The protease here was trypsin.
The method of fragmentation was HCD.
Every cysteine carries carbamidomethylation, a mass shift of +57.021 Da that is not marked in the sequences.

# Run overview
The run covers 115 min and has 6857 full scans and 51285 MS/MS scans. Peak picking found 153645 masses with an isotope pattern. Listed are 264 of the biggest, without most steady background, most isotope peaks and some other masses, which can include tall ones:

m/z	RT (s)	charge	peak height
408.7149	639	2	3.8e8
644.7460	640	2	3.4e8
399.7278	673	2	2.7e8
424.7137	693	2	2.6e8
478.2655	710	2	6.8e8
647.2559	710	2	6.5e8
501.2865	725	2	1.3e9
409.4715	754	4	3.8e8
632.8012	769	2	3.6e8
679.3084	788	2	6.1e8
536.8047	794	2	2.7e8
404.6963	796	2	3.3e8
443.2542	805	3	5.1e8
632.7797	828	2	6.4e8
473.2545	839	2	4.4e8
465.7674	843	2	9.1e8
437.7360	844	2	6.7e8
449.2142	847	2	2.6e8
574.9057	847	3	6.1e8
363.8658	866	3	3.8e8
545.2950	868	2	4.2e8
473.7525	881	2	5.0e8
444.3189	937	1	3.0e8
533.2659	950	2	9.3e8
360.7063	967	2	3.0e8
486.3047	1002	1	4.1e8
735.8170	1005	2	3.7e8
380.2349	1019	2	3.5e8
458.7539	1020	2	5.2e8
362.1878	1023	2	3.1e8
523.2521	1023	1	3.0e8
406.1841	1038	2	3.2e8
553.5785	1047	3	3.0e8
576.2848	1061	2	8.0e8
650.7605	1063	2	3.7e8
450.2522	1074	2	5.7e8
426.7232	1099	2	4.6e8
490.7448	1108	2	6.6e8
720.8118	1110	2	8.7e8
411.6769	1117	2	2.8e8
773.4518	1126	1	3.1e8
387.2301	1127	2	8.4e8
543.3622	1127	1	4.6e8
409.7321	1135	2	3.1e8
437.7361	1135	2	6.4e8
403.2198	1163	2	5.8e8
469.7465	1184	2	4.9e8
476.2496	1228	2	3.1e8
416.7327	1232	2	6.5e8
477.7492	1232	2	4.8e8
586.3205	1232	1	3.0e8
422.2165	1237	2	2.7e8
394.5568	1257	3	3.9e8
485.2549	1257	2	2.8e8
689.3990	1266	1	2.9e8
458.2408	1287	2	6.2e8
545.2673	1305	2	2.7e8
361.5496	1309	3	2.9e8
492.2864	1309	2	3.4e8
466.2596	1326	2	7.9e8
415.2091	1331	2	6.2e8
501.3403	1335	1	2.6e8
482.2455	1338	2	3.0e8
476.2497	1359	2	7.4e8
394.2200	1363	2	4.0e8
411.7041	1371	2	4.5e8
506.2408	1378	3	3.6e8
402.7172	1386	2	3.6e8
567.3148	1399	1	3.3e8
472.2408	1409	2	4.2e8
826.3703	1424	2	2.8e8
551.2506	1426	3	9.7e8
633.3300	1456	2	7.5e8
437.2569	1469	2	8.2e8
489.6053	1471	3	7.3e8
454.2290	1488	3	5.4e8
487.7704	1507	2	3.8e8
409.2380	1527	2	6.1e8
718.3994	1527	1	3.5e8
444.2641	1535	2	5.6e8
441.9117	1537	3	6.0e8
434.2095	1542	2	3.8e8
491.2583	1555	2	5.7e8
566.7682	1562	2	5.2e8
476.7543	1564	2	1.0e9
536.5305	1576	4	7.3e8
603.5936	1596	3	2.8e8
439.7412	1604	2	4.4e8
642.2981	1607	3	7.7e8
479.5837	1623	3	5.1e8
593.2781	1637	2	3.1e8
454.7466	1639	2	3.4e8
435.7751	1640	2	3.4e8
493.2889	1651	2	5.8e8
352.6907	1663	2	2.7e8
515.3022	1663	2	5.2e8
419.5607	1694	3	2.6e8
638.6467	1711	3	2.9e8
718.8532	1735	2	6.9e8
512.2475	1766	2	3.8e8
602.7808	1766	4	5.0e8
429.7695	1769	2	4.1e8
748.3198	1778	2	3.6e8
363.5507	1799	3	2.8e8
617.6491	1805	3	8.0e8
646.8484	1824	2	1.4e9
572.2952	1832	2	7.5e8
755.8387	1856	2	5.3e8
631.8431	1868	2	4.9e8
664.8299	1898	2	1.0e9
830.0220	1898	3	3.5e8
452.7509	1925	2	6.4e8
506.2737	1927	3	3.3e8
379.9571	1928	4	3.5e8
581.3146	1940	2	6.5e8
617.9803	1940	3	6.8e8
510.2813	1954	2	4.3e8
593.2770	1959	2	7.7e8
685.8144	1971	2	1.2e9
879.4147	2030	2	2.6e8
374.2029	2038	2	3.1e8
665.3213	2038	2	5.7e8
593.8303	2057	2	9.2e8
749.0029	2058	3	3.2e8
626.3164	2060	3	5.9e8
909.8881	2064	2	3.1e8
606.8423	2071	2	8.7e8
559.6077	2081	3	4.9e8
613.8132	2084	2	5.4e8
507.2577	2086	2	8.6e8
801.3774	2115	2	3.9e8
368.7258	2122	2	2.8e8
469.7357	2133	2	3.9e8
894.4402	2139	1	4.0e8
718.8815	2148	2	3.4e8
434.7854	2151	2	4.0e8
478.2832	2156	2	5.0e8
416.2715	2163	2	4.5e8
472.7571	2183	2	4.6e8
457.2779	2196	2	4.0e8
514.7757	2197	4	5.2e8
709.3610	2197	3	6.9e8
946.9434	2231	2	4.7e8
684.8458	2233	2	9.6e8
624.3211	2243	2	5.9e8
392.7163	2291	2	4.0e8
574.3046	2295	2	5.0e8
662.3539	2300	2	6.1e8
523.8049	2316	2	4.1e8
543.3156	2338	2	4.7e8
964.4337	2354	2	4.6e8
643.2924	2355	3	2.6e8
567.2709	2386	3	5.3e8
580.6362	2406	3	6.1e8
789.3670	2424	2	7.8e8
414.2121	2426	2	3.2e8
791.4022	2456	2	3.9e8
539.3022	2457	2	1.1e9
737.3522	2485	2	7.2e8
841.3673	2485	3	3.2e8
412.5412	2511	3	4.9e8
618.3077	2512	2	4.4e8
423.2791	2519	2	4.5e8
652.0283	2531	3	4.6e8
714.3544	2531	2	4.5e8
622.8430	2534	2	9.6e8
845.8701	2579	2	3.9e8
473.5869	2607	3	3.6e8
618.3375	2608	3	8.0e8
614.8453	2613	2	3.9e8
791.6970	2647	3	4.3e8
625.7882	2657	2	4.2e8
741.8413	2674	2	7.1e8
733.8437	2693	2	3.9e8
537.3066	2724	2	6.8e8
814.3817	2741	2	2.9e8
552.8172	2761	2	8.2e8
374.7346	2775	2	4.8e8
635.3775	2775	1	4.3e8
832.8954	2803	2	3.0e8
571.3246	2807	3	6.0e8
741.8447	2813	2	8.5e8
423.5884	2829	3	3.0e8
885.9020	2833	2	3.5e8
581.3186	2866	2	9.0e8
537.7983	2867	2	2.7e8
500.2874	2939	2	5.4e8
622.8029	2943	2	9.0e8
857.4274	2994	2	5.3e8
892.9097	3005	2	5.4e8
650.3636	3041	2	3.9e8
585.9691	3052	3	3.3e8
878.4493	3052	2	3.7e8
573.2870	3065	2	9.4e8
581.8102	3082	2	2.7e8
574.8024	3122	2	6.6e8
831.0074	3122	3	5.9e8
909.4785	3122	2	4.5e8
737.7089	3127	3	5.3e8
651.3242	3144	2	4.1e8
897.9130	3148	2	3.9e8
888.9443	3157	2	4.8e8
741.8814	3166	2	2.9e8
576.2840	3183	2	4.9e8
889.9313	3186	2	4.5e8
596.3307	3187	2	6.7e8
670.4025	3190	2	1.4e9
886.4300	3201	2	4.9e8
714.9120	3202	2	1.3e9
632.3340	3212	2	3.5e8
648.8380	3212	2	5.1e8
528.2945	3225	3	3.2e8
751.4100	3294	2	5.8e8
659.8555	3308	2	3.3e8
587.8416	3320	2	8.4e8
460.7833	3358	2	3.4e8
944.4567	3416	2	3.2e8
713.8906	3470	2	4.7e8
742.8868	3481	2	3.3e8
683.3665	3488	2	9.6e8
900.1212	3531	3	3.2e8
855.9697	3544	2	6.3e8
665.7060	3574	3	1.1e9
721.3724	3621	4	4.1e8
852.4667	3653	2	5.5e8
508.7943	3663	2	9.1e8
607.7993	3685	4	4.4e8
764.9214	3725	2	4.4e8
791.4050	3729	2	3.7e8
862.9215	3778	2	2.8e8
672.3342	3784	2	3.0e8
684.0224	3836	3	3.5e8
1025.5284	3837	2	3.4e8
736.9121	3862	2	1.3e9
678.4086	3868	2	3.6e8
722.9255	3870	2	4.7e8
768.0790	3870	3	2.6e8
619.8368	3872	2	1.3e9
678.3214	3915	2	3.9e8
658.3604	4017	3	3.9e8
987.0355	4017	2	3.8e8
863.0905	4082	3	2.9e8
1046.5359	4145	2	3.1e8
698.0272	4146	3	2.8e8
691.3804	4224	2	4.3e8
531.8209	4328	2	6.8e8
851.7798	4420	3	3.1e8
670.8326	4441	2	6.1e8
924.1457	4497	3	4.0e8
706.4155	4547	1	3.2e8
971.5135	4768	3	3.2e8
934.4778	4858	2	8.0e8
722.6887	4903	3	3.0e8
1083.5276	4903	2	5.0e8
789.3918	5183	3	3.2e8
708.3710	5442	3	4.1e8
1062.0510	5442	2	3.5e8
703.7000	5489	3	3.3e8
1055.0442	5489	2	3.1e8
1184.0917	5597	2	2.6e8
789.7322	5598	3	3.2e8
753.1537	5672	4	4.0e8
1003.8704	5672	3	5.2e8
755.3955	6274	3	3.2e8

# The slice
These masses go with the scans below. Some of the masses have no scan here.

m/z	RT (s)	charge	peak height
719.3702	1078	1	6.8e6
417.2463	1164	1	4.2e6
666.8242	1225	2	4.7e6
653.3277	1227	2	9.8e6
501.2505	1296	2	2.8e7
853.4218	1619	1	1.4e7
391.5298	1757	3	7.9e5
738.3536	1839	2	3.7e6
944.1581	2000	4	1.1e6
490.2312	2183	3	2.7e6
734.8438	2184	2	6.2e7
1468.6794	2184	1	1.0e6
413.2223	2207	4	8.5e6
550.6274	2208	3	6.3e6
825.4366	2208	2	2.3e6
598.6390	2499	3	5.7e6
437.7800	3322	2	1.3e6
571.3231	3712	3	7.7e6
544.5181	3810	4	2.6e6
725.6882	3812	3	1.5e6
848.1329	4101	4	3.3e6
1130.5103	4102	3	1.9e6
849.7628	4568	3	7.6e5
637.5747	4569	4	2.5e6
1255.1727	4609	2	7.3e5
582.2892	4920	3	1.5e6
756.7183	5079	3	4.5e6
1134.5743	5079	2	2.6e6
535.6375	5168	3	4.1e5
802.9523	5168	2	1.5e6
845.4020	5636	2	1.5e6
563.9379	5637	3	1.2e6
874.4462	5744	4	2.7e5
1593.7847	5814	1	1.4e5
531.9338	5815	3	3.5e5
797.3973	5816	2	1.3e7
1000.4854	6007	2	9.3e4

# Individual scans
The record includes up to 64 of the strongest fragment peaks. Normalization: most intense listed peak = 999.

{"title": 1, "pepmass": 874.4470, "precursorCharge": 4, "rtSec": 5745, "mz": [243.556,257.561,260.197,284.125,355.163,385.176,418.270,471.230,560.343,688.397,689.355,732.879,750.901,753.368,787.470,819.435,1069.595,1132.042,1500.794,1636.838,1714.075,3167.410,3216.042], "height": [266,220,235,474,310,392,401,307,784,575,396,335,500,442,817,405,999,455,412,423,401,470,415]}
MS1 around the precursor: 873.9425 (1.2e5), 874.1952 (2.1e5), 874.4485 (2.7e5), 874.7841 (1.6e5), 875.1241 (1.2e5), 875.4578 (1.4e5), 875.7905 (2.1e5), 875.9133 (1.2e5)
Ions assigned: y2 +LK at 260.197, y4 +SA at 418.270, y6 +AA at 560.343, y7 +Q at 688.397, y8 +V at 787.470, y15 at 1500.794, y15^2 at 750.901, internal-PAD at 284.125, internal-PEQ at 355.163
Assignment: STPEQGFNVTLEYNLADLPADTTDLVQAASALK picked at isotope +2 (55%)

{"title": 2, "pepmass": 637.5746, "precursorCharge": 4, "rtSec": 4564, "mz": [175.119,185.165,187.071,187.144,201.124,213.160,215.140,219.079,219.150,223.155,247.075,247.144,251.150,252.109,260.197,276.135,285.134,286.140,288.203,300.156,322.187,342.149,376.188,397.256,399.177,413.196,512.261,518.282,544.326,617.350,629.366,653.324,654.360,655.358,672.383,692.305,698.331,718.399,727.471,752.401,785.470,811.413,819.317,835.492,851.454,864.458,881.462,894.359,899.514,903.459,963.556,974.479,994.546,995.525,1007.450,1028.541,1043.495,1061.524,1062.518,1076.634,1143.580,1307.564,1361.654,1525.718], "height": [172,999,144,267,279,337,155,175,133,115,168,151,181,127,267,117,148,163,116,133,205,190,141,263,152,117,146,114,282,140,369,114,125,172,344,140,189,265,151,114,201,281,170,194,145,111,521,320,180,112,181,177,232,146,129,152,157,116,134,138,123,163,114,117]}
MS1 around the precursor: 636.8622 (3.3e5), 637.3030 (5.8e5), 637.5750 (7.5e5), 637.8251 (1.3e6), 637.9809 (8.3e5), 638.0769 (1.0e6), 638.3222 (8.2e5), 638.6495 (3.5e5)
Ions assigned: y2 +IK at 260.197, y3 +H at 397.256, y4 +F at 544.326, y5 +Q at 672.383, y6 +L at 785.470, y7 +N at 899.514, y9 +DE at 1143.580, y11 +SM at 1361.654, b2 +IV at 213.160, y5-NH3 at 655.358, a2 at 185.165, internal-VAD at 286.140, internal-ADI at 300.156, internal-DIF at 376.188, internal-FNH at 399.177, internal-QFH at 413.196, internal-IFNH at 512.261
Assignment: IVADIFNHIYSMDENLQFHIK (99%)

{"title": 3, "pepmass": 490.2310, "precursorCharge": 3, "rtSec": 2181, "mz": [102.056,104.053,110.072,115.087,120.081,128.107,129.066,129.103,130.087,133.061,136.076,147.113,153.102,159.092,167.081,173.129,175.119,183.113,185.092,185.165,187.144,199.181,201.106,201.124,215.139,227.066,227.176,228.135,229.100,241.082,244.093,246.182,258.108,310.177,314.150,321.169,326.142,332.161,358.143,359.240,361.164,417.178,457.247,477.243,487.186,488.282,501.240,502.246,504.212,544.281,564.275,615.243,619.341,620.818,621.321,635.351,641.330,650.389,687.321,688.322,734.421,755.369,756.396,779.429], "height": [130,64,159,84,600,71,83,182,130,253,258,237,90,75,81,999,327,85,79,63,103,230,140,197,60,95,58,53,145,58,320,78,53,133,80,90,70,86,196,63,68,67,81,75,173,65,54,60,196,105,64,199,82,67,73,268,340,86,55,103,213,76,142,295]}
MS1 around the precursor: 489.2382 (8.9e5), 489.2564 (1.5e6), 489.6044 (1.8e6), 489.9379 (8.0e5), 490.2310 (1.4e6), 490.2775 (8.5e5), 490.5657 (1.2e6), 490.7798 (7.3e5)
Ions assigned: y1 +K at 147.113, y2 +Y at 310.177, y3 +F at 457.247, y4 +S at 544.281, y5 +P at 641.330, y5^2 at 321.169, y6 +N at 755.369, b2 +PM at 229.100, b3 +E at 358.143, b4 +E at 487.186, b5 +Q at 615.243, y1-H2O at 129.103, y1-NH3 at 130.087, a2 at 201.106, internal-PSF-H2O at 314.150, internal-PSF at 332.161, immonium E at 102.056, immonium M at 104.053, immonium F at 120.081, immonium Y at 136.076
Assignment: PMEEQVNPSFYK (99%)

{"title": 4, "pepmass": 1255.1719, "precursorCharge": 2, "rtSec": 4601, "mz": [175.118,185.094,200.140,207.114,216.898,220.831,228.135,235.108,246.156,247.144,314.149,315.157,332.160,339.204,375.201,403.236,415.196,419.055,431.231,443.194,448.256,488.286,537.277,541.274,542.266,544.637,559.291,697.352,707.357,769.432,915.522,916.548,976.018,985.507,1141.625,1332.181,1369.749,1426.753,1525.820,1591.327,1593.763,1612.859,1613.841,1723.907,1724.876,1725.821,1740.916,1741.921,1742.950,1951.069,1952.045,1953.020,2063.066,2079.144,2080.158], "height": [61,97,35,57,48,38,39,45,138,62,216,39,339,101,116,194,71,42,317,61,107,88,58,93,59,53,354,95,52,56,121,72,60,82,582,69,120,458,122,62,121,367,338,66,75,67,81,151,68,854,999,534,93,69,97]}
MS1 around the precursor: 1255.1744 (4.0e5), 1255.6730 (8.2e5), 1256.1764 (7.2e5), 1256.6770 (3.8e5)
Ions assigned: y1 +R at 175.118, y2 +A at 246.156, y3 +E at 375.201, y4 +L at 488.286, y9 at 915.522, y11 +PE at 1141.625, y13 +DL at 1369.749, y14 +G at 1426.753, y15 +V at 1525.820, y16 +S at 1612.859, y17 +Q at 1740.916, y19 +PL at 1951.069, y19^2 at 976.018, y20 +Q at 2079.144, b2 +PS at 185.094, b3 +F at 332.160, b4 +V at 431.231, b5 +Q at 559.291, b7 +PL at 769.432, y17-NH3 at 1723.907, b3-H2O at 314.149, b5-H2O at 541.274, b5-NH3 at 542.266, a4 at 403.236, internal-VQ-CO at 200.140, internal-SF-CO at 207.114, internal-VQ at 228.135, internal-SF at 235.108, internal-FV at 247.144, internal-QPL at 339.204, y17 13C at 1741.921, y20 13C at 2080.158
Assignment: PSFVQPLQSVGDLPEGSVALLEAR (99%)

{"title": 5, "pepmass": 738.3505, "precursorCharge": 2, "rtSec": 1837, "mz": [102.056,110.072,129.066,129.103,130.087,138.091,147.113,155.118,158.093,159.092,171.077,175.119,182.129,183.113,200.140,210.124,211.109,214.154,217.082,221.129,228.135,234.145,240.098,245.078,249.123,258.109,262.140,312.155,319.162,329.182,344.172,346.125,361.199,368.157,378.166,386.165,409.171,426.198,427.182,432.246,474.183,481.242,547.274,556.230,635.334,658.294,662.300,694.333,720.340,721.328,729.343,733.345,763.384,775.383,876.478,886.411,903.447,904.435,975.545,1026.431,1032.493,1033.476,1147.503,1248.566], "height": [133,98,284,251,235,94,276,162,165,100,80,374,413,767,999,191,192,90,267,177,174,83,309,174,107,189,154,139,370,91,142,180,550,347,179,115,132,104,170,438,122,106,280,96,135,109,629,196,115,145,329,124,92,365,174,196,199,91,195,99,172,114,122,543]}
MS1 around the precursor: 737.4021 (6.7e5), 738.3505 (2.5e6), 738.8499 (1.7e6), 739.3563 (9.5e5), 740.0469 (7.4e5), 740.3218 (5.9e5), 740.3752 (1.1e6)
Ions assigned: y1 +K at 147.113, y2 +D at 262.140, y3 +G at 319.162, y4 +L at 432.246, y5 +D at 547.274, y6 +D at 662.300, y7 +I at 775.383, y8 +Q at 903.447, y9 +E at 1032.493, y10 +D at 1147.503, y11 +T at 1248.566, b2 +QV at 228.135, b3 +T at 329.182, y1-H2O at 129.103, y1-NH3 at 130.087, y8-NH3 at 886.411, b2-H2O at 210.124, b2-NH3 at 211.109, b3-NH3 at 312.155, b4-H2O at 426.198, b4-NH3 at 427.182, b5-NH3 at 556.230, b9-H2O at 1026.431, a2 at 200.140, parent-H2O^2 at 729.343, internal-TD at 217.082, internal-EQ-H2O at 240.098, internal-DE at 245.078, internal-EQ at 258.109, internal-TDE at 346.125, internal-TDEQ at 474.183, immonium E at 102.056
Assignment: QVTDEQIDDLGDK (99%)

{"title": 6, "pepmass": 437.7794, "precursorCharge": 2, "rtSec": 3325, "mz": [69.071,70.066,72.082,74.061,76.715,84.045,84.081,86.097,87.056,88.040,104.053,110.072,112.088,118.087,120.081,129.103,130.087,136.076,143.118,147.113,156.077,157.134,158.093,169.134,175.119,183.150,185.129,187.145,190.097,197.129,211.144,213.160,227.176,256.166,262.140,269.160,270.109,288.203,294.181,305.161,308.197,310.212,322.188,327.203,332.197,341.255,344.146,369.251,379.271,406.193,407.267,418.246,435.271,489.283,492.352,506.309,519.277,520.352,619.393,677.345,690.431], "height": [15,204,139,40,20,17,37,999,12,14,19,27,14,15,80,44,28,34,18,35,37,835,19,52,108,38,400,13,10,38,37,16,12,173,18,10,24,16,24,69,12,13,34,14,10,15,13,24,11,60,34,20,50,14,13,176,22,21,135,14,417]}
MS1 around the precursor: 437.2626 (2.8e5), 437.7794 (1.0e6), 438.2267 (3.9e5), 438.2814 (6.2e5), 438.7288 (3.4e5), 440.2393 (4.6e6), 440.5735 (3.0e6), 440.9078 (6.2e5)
Ions assigned: y1 +R at 175.119, y2 +F at 322.188, y3 +L at 435.271, y4 +A at 506.309, y5 +L at 619.393, y6 +A at 690.431, b2 +AI at 185.129, b3 +A at 256.166, b4 +L at 369.251, y1-NH3 at 158.093, y2-NH3 at 305.161, y3-NH3 at 418.246, y4-NH3 at 489.283, a2 at 157.134, a4 at 341.255, internal-ALF at 332.197, immonium L/I at 86.097, immonium R-NH3 at 112.088, immonium F at 120.081
Assignment: AIALALFR (99%)

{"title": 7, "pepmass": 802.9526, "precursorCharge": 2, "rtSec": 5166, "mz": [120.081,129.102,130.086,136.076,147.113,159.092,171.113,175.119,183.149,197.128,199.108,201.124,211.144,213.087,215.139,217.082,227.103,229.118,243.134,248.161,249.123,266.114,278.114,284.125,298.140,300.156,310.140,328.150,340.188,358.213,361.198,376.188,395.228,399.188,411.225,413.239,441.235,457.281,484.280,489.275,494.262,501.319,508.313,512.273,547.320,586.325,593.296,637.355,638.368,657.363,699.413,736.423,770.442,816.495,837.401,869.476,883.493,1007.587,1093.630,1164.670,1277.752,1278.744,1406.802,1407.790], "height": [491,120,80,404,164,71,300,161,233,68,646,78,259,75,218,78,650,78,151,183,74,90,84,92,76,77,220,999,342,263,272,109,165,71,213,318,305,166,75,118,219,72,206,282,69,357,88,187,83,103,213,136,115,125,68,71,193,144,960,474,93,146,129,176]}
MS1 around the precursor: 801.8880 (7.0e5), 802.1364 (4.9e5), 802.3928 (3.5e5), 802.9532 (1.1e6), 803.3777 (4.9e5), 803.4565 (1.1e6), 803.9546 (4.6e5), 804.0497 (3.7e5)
Ions assigned: y1 +K at 147.113, y2 +T at 248.161, y3 +F at 395.228, y4 +I at 508.313, y5 +E at 637.355, y6 +V at 736.423, y7 +F at 883.493, y9 +PI at 1093.630, y9^2 at 547.320, y10 +A at 1164.670, y11 +I at 1277.752, y12 +E at 1406.802, b2 +TP at 199.108, b3 +E at 328.150, b4 +I at 441.235, b5 +A at 512.273, b8 +PIF at 869.476, y1-H2O at 129.102, y1-NH3 at 130.086, b3-H2O at 310.140, b5-H2O at 494.262, a2 at 171.113, a3 at 300.156, a4 at 413.239, a5 at 484.280, internal-PI-CO at 183.149, internal-VE-CO at 201.124, internal-PI at 211.144, internal-EI-CO at 215.139, internal-PE at 227.103, internal-VE at 229.118, internal-EI at 243.134, internal-FT at 249.123, internal-PEI at 340.188, internal-PIF at 358.213, internal-FVE at 376.188, internal-PEIA at 411.225, internal-PIFV at 457.281, internal-IFVE at 489.275, internal-PIFVE at 586.325, internal-PIFVEI at 699.413, immonium F at 120.081
Assignment: TPEIAPIFVEIFTK (99%)

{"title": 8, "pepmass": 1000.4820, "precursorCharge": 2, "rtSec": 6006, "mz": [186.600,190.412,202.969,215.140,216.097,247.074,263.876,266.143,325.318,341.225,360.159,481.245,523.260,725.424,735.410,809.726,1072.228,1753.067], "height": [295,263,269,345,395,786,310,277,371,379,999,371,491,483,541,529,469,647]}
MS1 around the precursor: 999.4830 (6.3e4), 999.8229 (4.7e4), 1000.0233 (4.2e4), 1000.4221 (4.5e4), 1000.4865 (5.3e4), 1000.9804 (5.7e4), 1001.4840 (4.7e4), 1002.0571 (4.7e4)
Ions assigned: no ion series assigned
Assignment: unassigned

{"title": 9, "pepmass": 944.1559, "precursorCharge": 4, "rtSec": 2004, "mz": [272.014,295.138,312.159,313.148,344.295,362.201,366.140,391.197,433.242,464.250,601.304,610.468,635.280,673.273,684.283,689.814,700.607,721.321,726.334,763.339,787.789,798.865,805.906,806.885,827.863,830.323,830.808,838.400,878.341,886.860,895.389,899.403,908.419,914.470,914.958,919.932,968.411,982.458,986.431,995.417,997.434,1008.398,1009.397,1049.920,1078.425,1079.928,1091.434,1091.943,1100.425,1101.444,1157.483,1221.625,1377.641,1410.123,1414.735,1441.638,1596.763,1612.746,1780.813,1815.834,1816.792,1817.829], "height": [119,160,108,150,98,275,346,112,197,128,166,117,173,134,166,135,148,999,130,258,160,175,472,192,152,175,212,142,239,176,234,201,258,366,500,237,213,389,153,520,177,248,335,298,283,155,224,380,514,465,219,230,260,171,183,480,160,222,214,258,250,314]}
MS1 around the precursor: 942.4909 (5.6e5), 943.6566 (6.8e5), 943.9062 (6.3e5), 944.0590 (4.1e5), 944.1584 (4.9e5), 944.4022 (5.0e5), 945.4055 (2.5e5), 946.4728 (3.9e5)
Ions assigned: y3 +SQK at 362.201, y4 +A at 433.242, y7 +NQY at 838.400, y9 +GS at 982.458, y13 at 1441.638, y13^2 at 721.321, b6 at 684.283, b14^2 at 830.323, b15^2 +I at 886.860, b17^2 +DQ at 1008.398, y8-NH3 at 908.419, y13-CH4SO at 1377.641, b8-H2O at 878.341, b18-H2O^2 at 1049.920, b19-H2O^2 at 1100.425, b20-NH3^2 at 1157.483, internal-PSQ-H2O at 295.138, internal-PSQ at 313.148
Assignment: MVDSNHPDYSHECSIDQTTIPSQM(+15.99)GSNQYASQK picked at isotope +2 (80%); or MVDSNHPDYSHECSIDQTTIP(+15.99)SQMGSNQYASQK picked at isotope +2 (5%)
The doubt is over which residue is modified.

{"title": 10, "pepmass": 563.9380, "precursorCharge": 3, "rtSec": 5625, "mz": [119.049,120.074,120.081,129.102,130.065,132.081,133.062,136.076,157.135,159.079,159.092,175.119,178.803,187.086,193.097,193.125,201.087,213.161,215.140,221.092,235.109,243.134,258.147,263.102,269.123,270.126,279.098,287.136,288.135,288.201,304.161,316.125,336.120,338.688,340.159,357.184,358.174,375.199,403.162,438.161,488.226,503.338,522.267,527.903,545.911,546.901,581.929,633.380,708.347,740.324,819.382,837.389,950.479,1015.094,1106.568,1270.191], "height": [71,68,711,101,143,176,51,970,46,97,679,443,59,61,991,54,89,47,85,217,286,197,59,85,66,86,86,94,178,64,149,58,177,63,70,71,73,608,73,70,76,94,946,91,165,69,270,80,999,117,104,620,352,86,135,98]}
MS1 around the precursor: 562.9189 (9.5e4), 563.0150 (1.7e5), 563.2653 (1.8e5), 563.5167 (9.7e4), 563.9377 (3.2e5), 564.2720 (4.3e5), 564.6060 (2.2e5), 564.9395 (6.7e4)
Ions assigned: y1 +R at 175.119, y2 +E at 304.161, y3 +A at 375.199, y4 +F at 522.267, y5 +W at 708.347, y6 +E at 837.389, y7 +L at 950.479, y9 +GV at 1106.568, b2 +GY at 221.092, b3 +D at 336.120, b7 at 740.324, y2-NH3 at 287.136, y3-NH3 at 358.174, y6-H2O at 819.382, a2 at 193.097, internal-AE at 201.087, internal-VL at 213.161, internal-LE-CO at 215.140, internal-DF-CO at 235.109, internal-LE at 243.134, internal-TGV at 258.147, internal-DF at 263.102, internal-YD at 279.098, immonium F at 120.081, immonium Y at 136.076, immonium W at 159.092
Assignment: GYDFTGVLEWFAER (99%)

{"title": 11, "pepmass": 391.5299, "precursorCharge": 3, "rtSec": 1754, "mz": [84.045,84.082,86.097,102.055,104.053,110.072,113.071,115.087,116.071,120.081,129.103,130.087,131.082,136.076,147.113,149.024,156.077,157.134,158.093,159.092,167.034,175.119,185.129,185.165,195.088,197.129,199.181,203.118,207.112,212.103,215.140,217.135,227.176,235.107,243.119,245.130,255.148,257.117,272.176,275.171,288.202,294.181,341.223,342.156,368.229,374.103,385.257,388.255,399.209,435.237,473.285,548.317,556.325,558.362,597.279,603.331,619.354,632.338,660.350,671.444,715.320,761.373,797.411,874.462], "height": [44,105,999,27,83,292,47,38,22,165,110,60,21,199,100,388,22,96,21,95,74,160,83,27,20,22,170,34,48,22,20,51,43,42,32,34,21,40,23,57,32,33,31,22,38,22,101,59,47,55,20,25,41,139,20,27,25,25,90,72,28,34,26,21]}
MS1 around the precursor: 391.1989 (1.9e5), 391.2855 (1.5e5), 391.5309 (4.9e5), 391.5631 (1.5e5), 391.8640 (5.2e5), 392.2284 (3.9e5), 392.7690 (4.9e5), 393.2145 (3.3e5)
Ions assigned: y1 +R at 175.119, y2 +L at 288.202, y3 +P at 385.257, y5 +SM at 603.331, y6 +G at 660.350, y7 +H at 797.411, y7^2 at 399.209, b2 +PF at 245.130, b4^2 +MH at 257.117, y1-NH3 at 158.093, y3-NH3 at 368.229, a2 at 217.135, internal-HG at 195.088, immonium L/I at 86.097, immonium M at 104.053, immonium H at 110.072, immonium F at 120.081
Assignment: PFMHGSMPLR (99%)

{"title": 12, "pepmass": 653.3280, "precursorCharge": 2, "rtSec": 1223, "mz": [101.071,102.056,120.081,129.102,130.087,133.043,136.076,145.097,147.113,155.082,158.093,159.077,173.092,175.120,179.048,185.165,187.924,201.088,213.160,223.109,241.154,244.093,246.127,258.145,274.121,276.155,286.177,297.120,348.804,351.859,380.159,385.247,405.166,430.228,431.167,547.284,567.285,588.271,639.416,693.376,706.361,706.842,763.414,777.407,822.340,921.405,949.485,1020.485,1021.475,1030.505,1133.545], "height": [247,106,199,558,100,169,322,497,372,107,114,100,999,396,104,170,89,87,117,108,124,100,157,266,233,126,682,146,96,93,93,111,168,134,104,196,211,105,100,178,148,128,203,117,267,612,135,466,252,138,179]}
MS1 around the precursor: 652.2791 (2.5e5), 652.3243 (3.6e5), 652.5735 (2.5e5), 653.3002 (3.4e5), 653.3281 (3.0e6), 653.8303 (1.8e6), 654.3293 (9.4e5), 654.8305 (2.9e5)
Ions assigned: y1 +K at 147.113, y2 +E at 276.155, y4 +RD at 547.284, y6 +CD at 822.340, y7 +V at 921.405, y8 +V at 1020.485, y9^2 +L at 567.285, b2 +TA at 173.092, b3 +L at 286.177, b4 +V at 385.247, b9 at 1030.505, y1-H2O at 129.102, y1-NH3 at 130.087, y2-H2O at 258.145, b2-H2O at 155.082, a2 at 145.097, internal-LV-CO at 185.165, internal-LV at 213.160, immonium E at 102.056, immonium C(cam) at 133.043
Assignment: TALVVCDRDEK (99%)

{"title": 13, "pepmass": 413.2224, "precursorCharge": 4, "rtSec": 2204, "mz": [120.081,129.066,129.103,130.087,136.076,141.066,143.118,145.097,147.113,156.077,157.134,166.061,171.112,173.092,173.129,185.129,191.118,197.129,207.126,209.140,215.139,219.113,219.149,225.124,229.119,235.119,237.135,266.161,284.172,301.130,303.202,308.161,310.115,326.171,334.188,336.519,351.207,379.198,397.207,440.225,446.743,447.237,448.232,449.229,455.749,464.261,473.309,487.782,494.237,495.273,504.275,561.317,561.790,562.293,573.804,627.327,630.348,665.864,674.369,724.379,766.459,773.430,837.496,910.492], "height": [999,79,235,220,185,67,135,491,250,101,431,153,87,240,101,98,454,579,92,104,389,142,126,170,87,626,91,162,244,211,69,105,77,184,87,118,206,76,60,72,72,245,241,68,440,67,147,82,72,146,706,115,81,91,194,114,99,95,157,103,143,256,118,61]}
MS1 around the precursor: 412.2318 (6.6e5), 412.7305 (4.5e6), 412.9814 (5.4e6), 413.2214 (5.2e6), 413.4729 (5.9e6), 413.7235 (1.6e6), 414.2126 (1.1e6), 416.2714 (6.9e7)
Ions assigned: y1 +K at 147.113, y2 +H at 284.172, y3 +Y at 447.237, y5 +NI at 674.369, y6 +V at 773.430, y7 +H at 910.492, y7^2 at 455.749, y8^2 +P at 504.275, y8^3 at 336.519, y9^2 +D at 561.790, y1-H2O at 129.103, y1-NH3 at 130.087, y2-H2O at 266.161, b2-H2O at 225.124, b3-H2O at 326.171, b4-H2O at 397.207, a2 at 215.139, internal-PHV at 334.188, internal-PHVN at 448.232, internal-HVNI at 464.261, internal-PHVNI at 561.317, internal-PHVNIY at 724.379, immonium Y at 136.076, y9^2 13C at 562.293
Assignment: ELTAIDPHVNIYHK (99%)
Apparently also in the isolation window: AFVAIGDHAGHVGLGVK [z=4] - b2 at 219.113, y3 at 303.202, y5 at 473.309, y8 at 766.459, y9 at 837.496

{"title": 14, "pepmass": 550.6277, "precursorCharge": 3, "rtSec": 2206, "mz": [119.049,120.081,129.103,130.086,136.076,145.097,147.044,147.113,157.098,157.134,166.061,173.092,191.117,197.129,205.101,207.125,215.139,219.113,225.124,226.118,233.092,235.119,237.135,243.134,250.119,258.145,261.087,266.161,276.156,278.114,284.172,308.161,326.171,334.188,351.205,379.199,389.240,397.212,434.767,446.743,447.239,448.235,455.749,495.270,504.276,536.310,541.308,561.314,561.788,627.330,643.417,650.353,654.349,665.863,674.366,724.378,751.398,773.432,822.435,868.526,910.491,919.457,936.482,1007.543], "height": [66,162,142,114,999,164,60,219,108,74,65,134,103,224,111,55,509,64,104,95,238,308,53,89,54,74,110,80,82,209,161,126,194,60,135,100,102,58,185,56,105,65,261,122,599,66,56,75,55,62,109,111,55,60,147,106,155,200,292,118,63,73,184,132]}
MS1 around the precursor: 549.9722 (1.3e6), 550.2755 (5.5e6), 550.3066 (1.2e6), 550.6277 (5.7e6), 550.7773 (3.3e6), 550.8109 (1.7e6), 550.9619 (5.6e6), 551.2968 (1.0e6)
Same neutral mass as scan 13, at another charge and at about the same time. Shared peaks include scan 13's y2, y3, y5, y6, y7, y7^2, y8^2 and y9^2.
Ions assigned: y1 +K at 147.113, y2 +H at 284.172, y3 +Y at 447.239, y5 +NI at 674.366, y6 +V at 773.432, y7 +H at 910.491, y7^2 at 455.749, y8 +P at 1007.543, y8^2 at 504.276, y9^2 +D at 561.788, b2 +EL at 243.134, y1-H2O at 129.103, y1-NH3 at 130.086, y2-H2O at 266.161, b2-H2O at 225.124, b3-H2O at 326.171, b4-H2O at 397.212, a2 at 215.139, internal-TA-CO at 145.097, internal-TA at 173.092, internal-PH-CO at 207.125, internal-PH at 235.119, internal-HV at 237.135, internal-PHV at 334.188, internal-PHVNI at 561.314, internal-PHVNIY at 724.378, immonium Y at 136.076
Assignment: ELTAIDPHVNIYHK (99%)
Apparently also in the isolation window: YNATNFLEK [z=2] - y2 at 276.156, b2 at 278.114, y3 at 389.240, y4 at 536.310, y5 at 650.353, y6 at 751.398, y7 at 822.435, y8 at 936.482

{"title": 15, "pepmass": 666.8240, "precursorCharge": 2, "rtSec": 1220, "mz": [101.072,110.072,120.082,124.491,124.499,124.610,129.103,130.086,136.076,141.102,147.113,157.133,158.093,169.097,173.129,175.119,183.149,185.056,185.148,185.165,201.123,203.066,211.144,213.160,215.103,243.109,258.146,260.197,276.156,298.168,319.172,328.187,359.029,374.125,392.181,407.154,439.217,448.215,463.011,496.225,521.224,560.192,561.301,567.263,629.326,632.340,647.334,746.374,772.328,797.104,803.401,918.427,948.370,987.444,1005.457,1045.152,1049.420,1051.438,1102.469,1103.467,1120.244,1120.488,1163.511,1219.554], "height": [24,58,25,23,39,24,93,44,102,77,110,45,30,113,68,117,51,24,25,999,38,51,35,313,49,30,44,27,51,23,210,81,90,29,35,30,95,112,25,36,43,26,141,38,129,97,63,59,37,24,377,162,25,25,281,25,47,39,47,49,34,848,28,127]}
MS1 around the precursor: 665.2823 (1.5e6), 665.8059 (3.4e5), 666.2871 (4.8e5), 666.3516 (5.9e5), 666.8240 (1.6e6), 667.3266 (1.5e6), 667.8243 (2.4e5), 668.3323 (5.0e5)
Ions assigned: y1 +R at 175.119, y3 +GS at 319.172, y4 +E at 448.215, y5 +L at 561.301, y6 +A at 632.340, y7 +N at 746.374, y8 +G at 803.401, y9 +D at 918.427, y10 +S at 1005.457, y11 +D at 1120.488, y12 +V at 1219.554, b2 +IV at 213.160, b3 +D at 328.187, y1-NH3 at 158.093, y10-H2O at 987.444, y11-H2O at 1102.469, y11-NH3 at 1103.467, a2 at 185.165, internal-DS-H2O at 185.056, internal-DS at 203.066, internal-VD at 215.103, internal-GNA at 243.109
Assignment: IVDSDGNALEGSR (99%)

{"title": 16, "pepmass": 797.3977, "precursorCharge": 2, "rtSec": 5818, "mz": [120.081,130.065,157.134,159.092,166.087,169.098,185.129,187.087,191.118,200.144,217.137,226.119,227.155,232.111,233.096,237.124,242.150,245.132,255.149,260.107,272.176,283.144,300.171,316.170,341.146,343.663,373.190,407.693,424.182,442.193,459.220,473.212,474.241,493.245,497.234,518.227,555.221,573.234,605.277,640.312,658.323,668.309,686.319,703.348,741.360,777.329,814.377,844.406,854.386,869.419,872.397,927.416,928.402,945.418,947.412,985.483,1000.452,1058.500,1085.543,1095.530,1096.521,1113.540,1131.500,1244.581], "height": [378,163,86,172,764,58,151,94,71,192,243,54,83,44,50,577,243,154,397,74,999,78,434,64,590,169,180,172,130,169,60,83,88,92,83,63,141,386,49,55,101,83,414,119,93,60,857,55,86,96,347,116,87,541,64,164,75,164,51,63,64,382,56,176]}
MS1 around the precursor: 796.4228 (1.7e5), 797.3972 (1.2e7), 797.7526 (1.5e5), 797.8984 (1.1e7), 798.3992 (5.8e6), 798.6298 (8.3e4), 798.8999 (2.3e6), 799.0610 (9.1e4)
Ions assigned: y1 +F at 166.087, y2 +A at 237.124, b2 +WL at 300.171, b6 at 640.312, b7 +T at 741.360, b8 +M at 872.397, b9 +L at 985.483, b10 +Q at 1113.540, b11 +M at 1244.581, b8-H2O at 854.386, b10-H2O at 1095.530, b10-NH3 at 1096.521, a2 at 272.176, a8 at 844.406, a10 at 1085.543, internal-PAG at 226.119, internal-MIA at 316.170, internal-PAGD at 341.146, internal-MLQ at 373.190, internal-PAGDT at 442.193, internal-TMLQ at 474.241, internal-PAGDTM at 573.234, immonium F at 120.081, immonium W at 159.092
Assignment: WLPAGDTMLQMIAF (99%)

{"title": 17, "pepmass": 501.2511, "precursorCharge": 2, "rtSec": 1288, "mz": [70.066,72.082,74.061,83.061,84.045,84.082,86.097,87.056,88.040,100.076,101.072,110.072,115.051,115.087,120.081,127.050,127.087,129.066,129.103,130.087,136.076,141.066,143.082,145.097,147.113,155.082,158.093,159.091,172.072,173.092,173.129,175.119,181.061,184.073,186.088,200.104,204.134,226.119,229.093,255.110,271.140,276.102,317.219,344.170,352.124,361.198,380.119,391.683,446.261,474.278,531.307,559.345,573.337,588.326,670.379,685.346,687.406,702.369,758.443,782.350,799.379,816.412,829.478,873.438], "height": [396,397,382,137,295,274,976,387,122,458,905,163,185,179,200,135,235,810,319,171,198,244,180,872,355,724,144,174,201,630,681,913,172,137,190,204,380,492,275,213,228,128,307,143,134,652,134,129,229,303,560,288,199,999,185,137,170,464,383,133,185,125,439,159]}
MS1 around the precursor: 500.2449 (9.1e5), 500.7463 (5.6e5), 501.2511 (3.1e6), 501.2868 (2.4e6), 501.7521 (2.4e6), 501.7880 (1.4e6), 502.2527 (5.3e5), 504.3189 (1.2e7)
Ions assigned: y1 +R at 175.119, y2 +W at 361.198, y3 +L at 474.278, y4 +G at 531.307, y5 +G at 588.326, y6 +N at 702.369, y7 +N at 816.412, y8 +G at 873.438, b2 +AG at 129.066, b3 +G at 186.088, y2-NH3 at 344.170, y6-NH3 at 685.346, y7-NH3 at 799.379, a2 at 101.072, a3 at 158.093, internal-GGN at 229.093, immonium L/I at 86.097, immonium N at 87.056, immonium W at 159.091
Assignment: AGGNNGGLWR (99%)
Apparently also in the isolation window: ATAAQIELGK [z=2] - y1 at 147.113, b2 at 173.092, y2 at 204.134, y3 at 317.219, y4 at 446.261, y5 at 559.345, y6 at 687.406, y7 at 758.443, y8 at 829.478

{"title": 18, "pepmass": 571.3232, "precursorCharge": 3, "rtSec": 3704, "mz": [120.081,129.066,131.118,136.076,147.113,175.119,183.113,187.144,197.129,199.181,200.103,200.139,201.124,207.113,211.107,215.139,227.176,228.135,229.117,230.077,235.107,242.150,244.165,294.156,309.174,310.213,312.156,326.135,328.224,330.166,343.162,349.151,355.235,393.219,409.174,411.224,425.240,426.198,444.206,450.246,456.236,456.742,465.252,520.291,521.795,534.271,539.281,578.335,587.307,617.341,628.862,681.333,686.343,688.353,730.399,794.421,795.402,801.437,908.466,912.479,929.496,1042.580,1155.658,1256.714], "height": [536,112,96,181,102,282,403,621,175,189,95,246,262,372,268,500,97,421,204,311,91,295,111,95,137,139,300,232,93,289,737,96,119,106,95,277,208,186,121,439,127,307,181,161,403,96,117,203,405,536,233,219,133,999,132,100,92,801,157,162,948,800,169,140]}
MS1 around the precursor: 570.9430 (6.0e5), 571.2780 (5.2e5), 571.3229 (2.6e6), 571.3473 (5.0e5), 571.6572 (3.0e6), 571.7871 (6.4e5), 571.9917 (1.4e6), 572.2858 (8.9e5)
Ions assigned: y1 +R at 175.119, y4 +GFA at 450.246, y5 +H at 587.307, y5^2 at 294.156, y6 +T at 688.353, y7 +I at 801.437, y8 +Q at 929.496, y8^2 at 465.252, y9 +I at 1042.580, y9^2 at 521.795, y10 +I at 1155.658, y10^2 at 578.335, y11 +T at 1256.714, y11^2 at 628.862, b2 +LN at 228.135, b3 +D at 343.162, y8-NH3^2 at 456.742, b2-NH3 at 211.107, b3-NH3 at 326.135, b5-H2O at 539.281, a2 at 200.139, internal-LT-CO at 187.144, internal-LT-H2O at 197.129, internal-II-CO at 199.181, internal-DL-CO at 201.124, internal-LT at 215.139, internal-II at 227.176, internal-DL at 229.117, internal-ND at 230.077, internal-IQ at 242.150, internal-LTI-H2O at 310.213, internal-DLT-H2O at 312.156, internal-LTI at 328.224, internal-DLT at 330.166, internal-IIQ at 355.235, internal-NDLT at 444.206, immonium F at 120.081
Assignment: LNDLTIIQITHGFAR (99%)
Apparently also in the isolation window: SFNIFGSGWK [z=2] - y1 at 147.113, b2 at 235.107, b3 at 349.151, y5 at 534.271, y6 at 681.333, y7 at 794.421, y8 at 908.466

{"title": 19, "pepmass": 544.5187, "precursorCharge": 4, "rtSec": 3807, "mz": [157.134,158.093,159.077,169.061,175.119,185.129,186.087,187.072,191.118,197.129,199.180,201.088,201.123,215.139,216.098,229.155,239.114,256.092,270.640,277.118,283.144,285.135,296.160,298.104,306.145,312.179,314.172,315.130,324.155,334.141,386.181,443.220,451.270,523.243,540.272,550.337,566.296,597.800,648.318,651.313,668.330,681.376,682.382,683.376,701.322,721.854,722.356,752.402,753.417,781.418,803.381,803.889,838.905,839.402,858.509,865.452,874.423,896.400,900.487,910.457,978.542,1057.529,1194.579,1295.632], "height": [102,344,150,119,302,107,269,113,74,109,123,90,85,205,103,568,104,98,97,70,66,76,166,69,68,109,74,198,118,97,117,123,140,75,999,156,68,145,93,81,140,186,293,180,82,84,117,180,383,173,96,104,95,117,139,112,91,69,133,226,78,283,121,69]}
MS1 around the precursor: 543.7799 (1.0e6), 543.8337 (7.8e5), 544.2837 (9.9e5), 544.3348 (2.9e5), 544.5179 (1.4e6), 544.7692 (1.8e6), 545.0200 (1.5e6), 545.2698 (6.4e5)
Ions assigned: y1 +R at 175.119, y2 +H at 312.179, y3 +M at 443.220, y4 +P at 540.272, y4^2 at 270.640, y5 +Q at 668.330, y6 +L at 781.418, y7 +E at 910.457, y8 +F at 1057.529, y9 +H at 1194.579, y9^2 at 597.800, y10 +T at 1295.632, y10^2 at 648.318, y11^2 +F at 721.854, y12^2 +Y at 803.381, y13^2 +A at 838.905, y14^2 +A at 874.423, b2 +NA at 186.087, b3 +E at 315.130, y4-NH3 at 523.243, b2-NH3 at 169.061, b3-NH3 at 298.104, a2 at 158.093, internal-LA-CO at 157.134, internal-LA at 185.129, internal-AE at 201.088, internal-TH at 239.114, internal-FE at 277.118, internal-HF at 285.135, internal-AEL-H2O at 296.160, internal-AAY at 306.145, internal-AEL at 314.172, internal-FTH at 386.181, y11^2 13C at 722.356, y12^2 13C at 803.889, y13^2 13C at 839.402
Assignment: NAELAAYFTHFELQPMHR (99%)
Apparently also in the isolation window: DAFAMVYLR [z=2] - b2 at 187.072, b3 at 334.141, y3 at 451.270, y4 at 550.337, y5 at 681.376

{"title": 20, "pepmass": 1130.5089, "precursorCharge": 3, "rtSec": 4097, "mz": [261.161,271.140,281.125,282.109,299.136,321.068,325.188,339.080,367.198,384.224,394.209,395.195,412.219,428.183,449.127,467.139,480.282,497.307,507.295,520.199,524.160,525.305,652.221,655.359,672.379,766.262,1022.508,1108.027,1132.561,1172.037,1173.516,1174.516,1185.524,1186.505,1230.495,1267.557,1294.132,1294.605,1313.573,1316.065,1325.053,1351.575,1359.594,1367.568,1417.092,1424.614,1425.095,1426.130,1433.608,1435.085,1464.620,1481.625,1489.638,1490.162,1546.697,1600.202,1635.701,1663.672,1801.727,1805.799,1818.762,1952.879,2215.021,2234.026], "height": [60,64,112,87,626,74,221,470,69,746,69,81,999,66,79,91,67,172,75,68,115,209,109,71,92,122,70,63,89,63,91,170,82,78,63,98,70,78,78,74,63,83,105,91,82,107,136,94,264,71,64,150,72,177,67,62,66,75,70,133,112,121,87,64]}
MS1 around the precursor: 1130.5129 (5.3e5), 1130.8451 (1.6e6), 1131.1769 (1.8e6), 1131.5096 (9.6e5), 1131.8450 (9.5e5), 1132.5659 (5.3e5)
Ions assigned: y2 +CC at 339.080, y3 +Q at 467.139, y4 +G at 524.160, y5 +Q at 652.221, y6 +N at 766.262, y11 at 1367.568, y20^2 at 1173.516, b3 +SPN at 299.136, b4 +I at 412.219, b5 +I at 525.305, b6 +F at 672.379, y2-H2O at 321.068, y3-H2O at 449.127, y14-NH3 at 1663.672, b3-H2O at 281.125, b3-NH3 at 282.109, b4-H2O at 394.209, b4-NH3 at 395.195, b5-H2O at 507.295, a3 at 271.140, a4 at 384.224, a5 at 497.307, internal-IF at 261.161, internal-PNI at 325.188
Assignment: SPNIIFADADLNDSVHQANHGLFFNQGQCC (90%)

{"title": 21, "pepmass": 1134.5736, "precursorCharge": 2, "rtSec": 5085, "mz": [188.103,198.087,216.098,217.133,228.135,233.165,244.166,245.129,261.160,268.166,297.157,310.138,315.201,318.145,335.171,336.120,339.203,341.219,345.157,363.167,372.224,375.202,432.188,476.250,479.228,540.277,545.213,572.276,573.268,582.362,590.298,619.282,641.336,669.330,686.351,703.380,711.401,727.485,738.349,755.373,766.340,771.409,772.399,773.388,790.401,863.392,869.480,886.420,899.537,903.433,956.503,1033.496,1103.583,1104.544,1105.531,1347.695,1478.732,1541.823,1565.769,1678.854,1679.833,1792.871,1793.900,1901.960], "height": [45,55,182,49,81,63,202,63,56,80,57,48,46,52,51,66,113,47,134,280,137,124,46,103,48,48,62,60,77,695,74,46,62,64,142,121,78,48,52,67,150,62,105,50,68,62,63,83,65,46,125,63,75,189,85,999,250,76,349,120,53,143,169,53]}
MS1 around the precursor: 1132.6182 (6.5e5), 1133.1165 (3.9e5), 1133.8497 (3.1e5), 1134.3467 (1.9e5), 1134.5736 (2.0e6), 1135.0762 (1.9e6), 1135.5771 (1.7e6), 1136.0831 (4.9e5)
Ions assigned: y2 +PK at 244.166, y3 +A at 315.201, y4 +G at 372.224, y6 +PI at 582.362, y7 +E at 711.401, y9 +SA at 869.480, y10 +S at 956.503, y11 +F at 1103.583, y13 +PF at 1347.695, y14 +M at 1478.732, y15 +S at 1565.769, y16 +L at 1678.854, y17 +N at 1792.871, b2 +NT at 216.098, b3 +F at 363.167, b4 +L at 476.250, b5 +N at 590.298, b6 +L at 703.380, b7 +S at 790.401, b2-H2O at 198.087, b3-H2O at 345.157, b5-H2O at 572.276, b5-NH3 at 573.268, b6-NH3 at 686.351, b7-H2O at 772.399, b7-NH3 at 773.388, b8-H2O at 903.433, a2 at 188.103, a3 at 335.171, internal-PF-CO at 217.133, internal-LN at 228.135, internal-FL-CO at 233.165, internal-PF at 245.129, internal-FL at 261.160, internal-PIG at 268.166, internal-PIGA at 339.203, internal-LNL at 341.219, internal-FLN at 375.202, internal-PFFS at 479.228
Assignment: NTFLNLSMPFFSSAEPIGAPK (99%)

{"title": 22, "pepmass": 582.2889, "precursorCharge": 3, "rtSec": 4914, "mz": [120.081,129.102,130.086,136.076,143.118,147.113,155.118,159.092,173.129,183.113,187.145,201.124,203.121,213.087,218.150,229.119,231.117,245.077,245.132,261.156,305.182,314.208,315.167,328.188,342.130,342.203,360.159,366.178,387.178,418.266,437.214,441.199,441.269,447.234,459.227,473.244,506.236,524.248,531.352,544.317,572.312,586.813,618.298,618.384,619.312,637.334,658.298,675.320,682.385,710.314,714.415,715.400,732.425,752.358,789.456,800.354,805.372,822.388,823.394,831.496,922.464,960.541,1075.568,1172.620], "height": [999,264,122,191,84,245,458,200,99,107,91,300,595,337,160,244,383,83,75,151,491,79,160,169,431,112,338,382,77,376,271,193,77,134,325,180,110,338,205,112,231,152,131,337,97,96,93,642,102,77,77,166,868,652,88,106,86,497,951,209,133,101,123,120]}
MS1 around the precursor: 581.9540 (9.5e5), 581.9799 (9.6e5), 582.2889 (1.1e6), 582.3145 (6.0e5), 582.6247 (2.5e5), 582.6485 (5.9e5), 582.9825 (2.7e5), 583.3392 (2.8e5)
Ions assigned: no ion series assigned
Assignment: unassigned
Seems to contain ions of: DLHASLDAVFGGNWNK [z=3] - y1 at 147.113, b2 at 229.119, y2 at 261.156, b3 at 366.178, b4 at 437.214, y3 at 447.234, b5 at 524.248, y5 at 618.298, b6 at 637.334, y6 at 675.320, b7 at 752.358, y7 at 822.388, b8 at 823.394, b9 at 922.464

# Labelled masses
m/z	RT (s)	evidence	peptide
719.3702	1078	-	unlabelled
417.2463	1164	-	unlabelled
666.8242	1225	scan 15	IVDSDGNALEGSR
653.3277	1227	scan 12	TALVVCDRDEK
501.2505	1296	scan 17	AGGNNGGLWR
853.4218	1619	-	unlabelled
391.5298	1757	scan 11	PFMHGSMPLR
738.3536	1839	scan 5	QVTDEQIDDLGDK
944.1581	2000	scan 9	MVDSNHPDYSHECSIDQTTIPSQM(+15.99)GSNQYASQK picked at isotope +2 (site uncertain)
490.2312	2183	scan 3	PMEEQVNPSFYK
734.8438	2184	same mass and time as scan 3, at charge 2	PMEEQVNPSFYK
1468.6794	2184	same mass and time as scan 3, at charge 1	PMEEQVNPSFYK
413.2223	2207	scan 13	ELTAIDPHVNIYHK
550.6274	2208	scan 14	ELTAIDPHVNIYHK
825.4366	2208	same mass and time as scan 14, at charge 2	ELTAIDPHVNIYHK
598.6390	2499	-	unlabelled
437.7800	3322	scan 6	AIALALFR
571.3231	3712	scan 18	LNDLTIIQITHGFAR
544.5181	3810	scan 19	NAELAAYFTHFELQPMHR
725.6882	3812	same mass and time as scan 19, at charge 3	NAELAAYFTHFELQPMHR
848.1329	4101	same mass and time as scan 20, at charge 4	SPNIIFADADLNDSVHQANHGLFFNQGQCC
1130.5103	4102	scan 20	SPNIIFADADLNDSVHQANHGLFFNQGQCC
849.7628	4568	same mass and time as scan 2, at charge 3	IVADIFNHIYSMDENLQFHIK
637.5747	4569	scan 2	IVADIFNHIYSMDENLQFHIK
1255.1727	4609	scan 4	PSFVQPLQSVGDLPEGSVALLEAR
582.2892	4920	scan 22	unlabelled
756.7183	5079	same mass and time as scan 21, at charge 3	NTFLNLSMPFFSSAEPIGAPK
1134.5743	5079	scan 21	NTFLNLSMPFFSSAEPIGAPK
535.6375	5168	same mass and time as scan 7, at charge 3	TPEIAPIFVEIFTK
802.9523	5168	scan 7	TPEIAPIFVEIFTK
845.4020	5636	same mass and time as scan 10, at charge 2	GYDFTGVLEWFAER
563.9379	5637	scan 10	GYDFTGVLEWFAER
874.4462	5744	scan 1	STPEQGFNVTLEYNLADLPADTTDLVQAASALK picked at isotope +2 (uncertain)
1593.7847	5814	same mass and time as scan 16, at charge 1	WLPAGDTMLQMIAF
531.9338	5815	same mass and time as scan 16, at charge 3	WLPAGDTMLQMIAF
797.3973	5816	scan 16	WLPAGDTMLQMIAF
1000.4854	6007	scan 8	unlabelled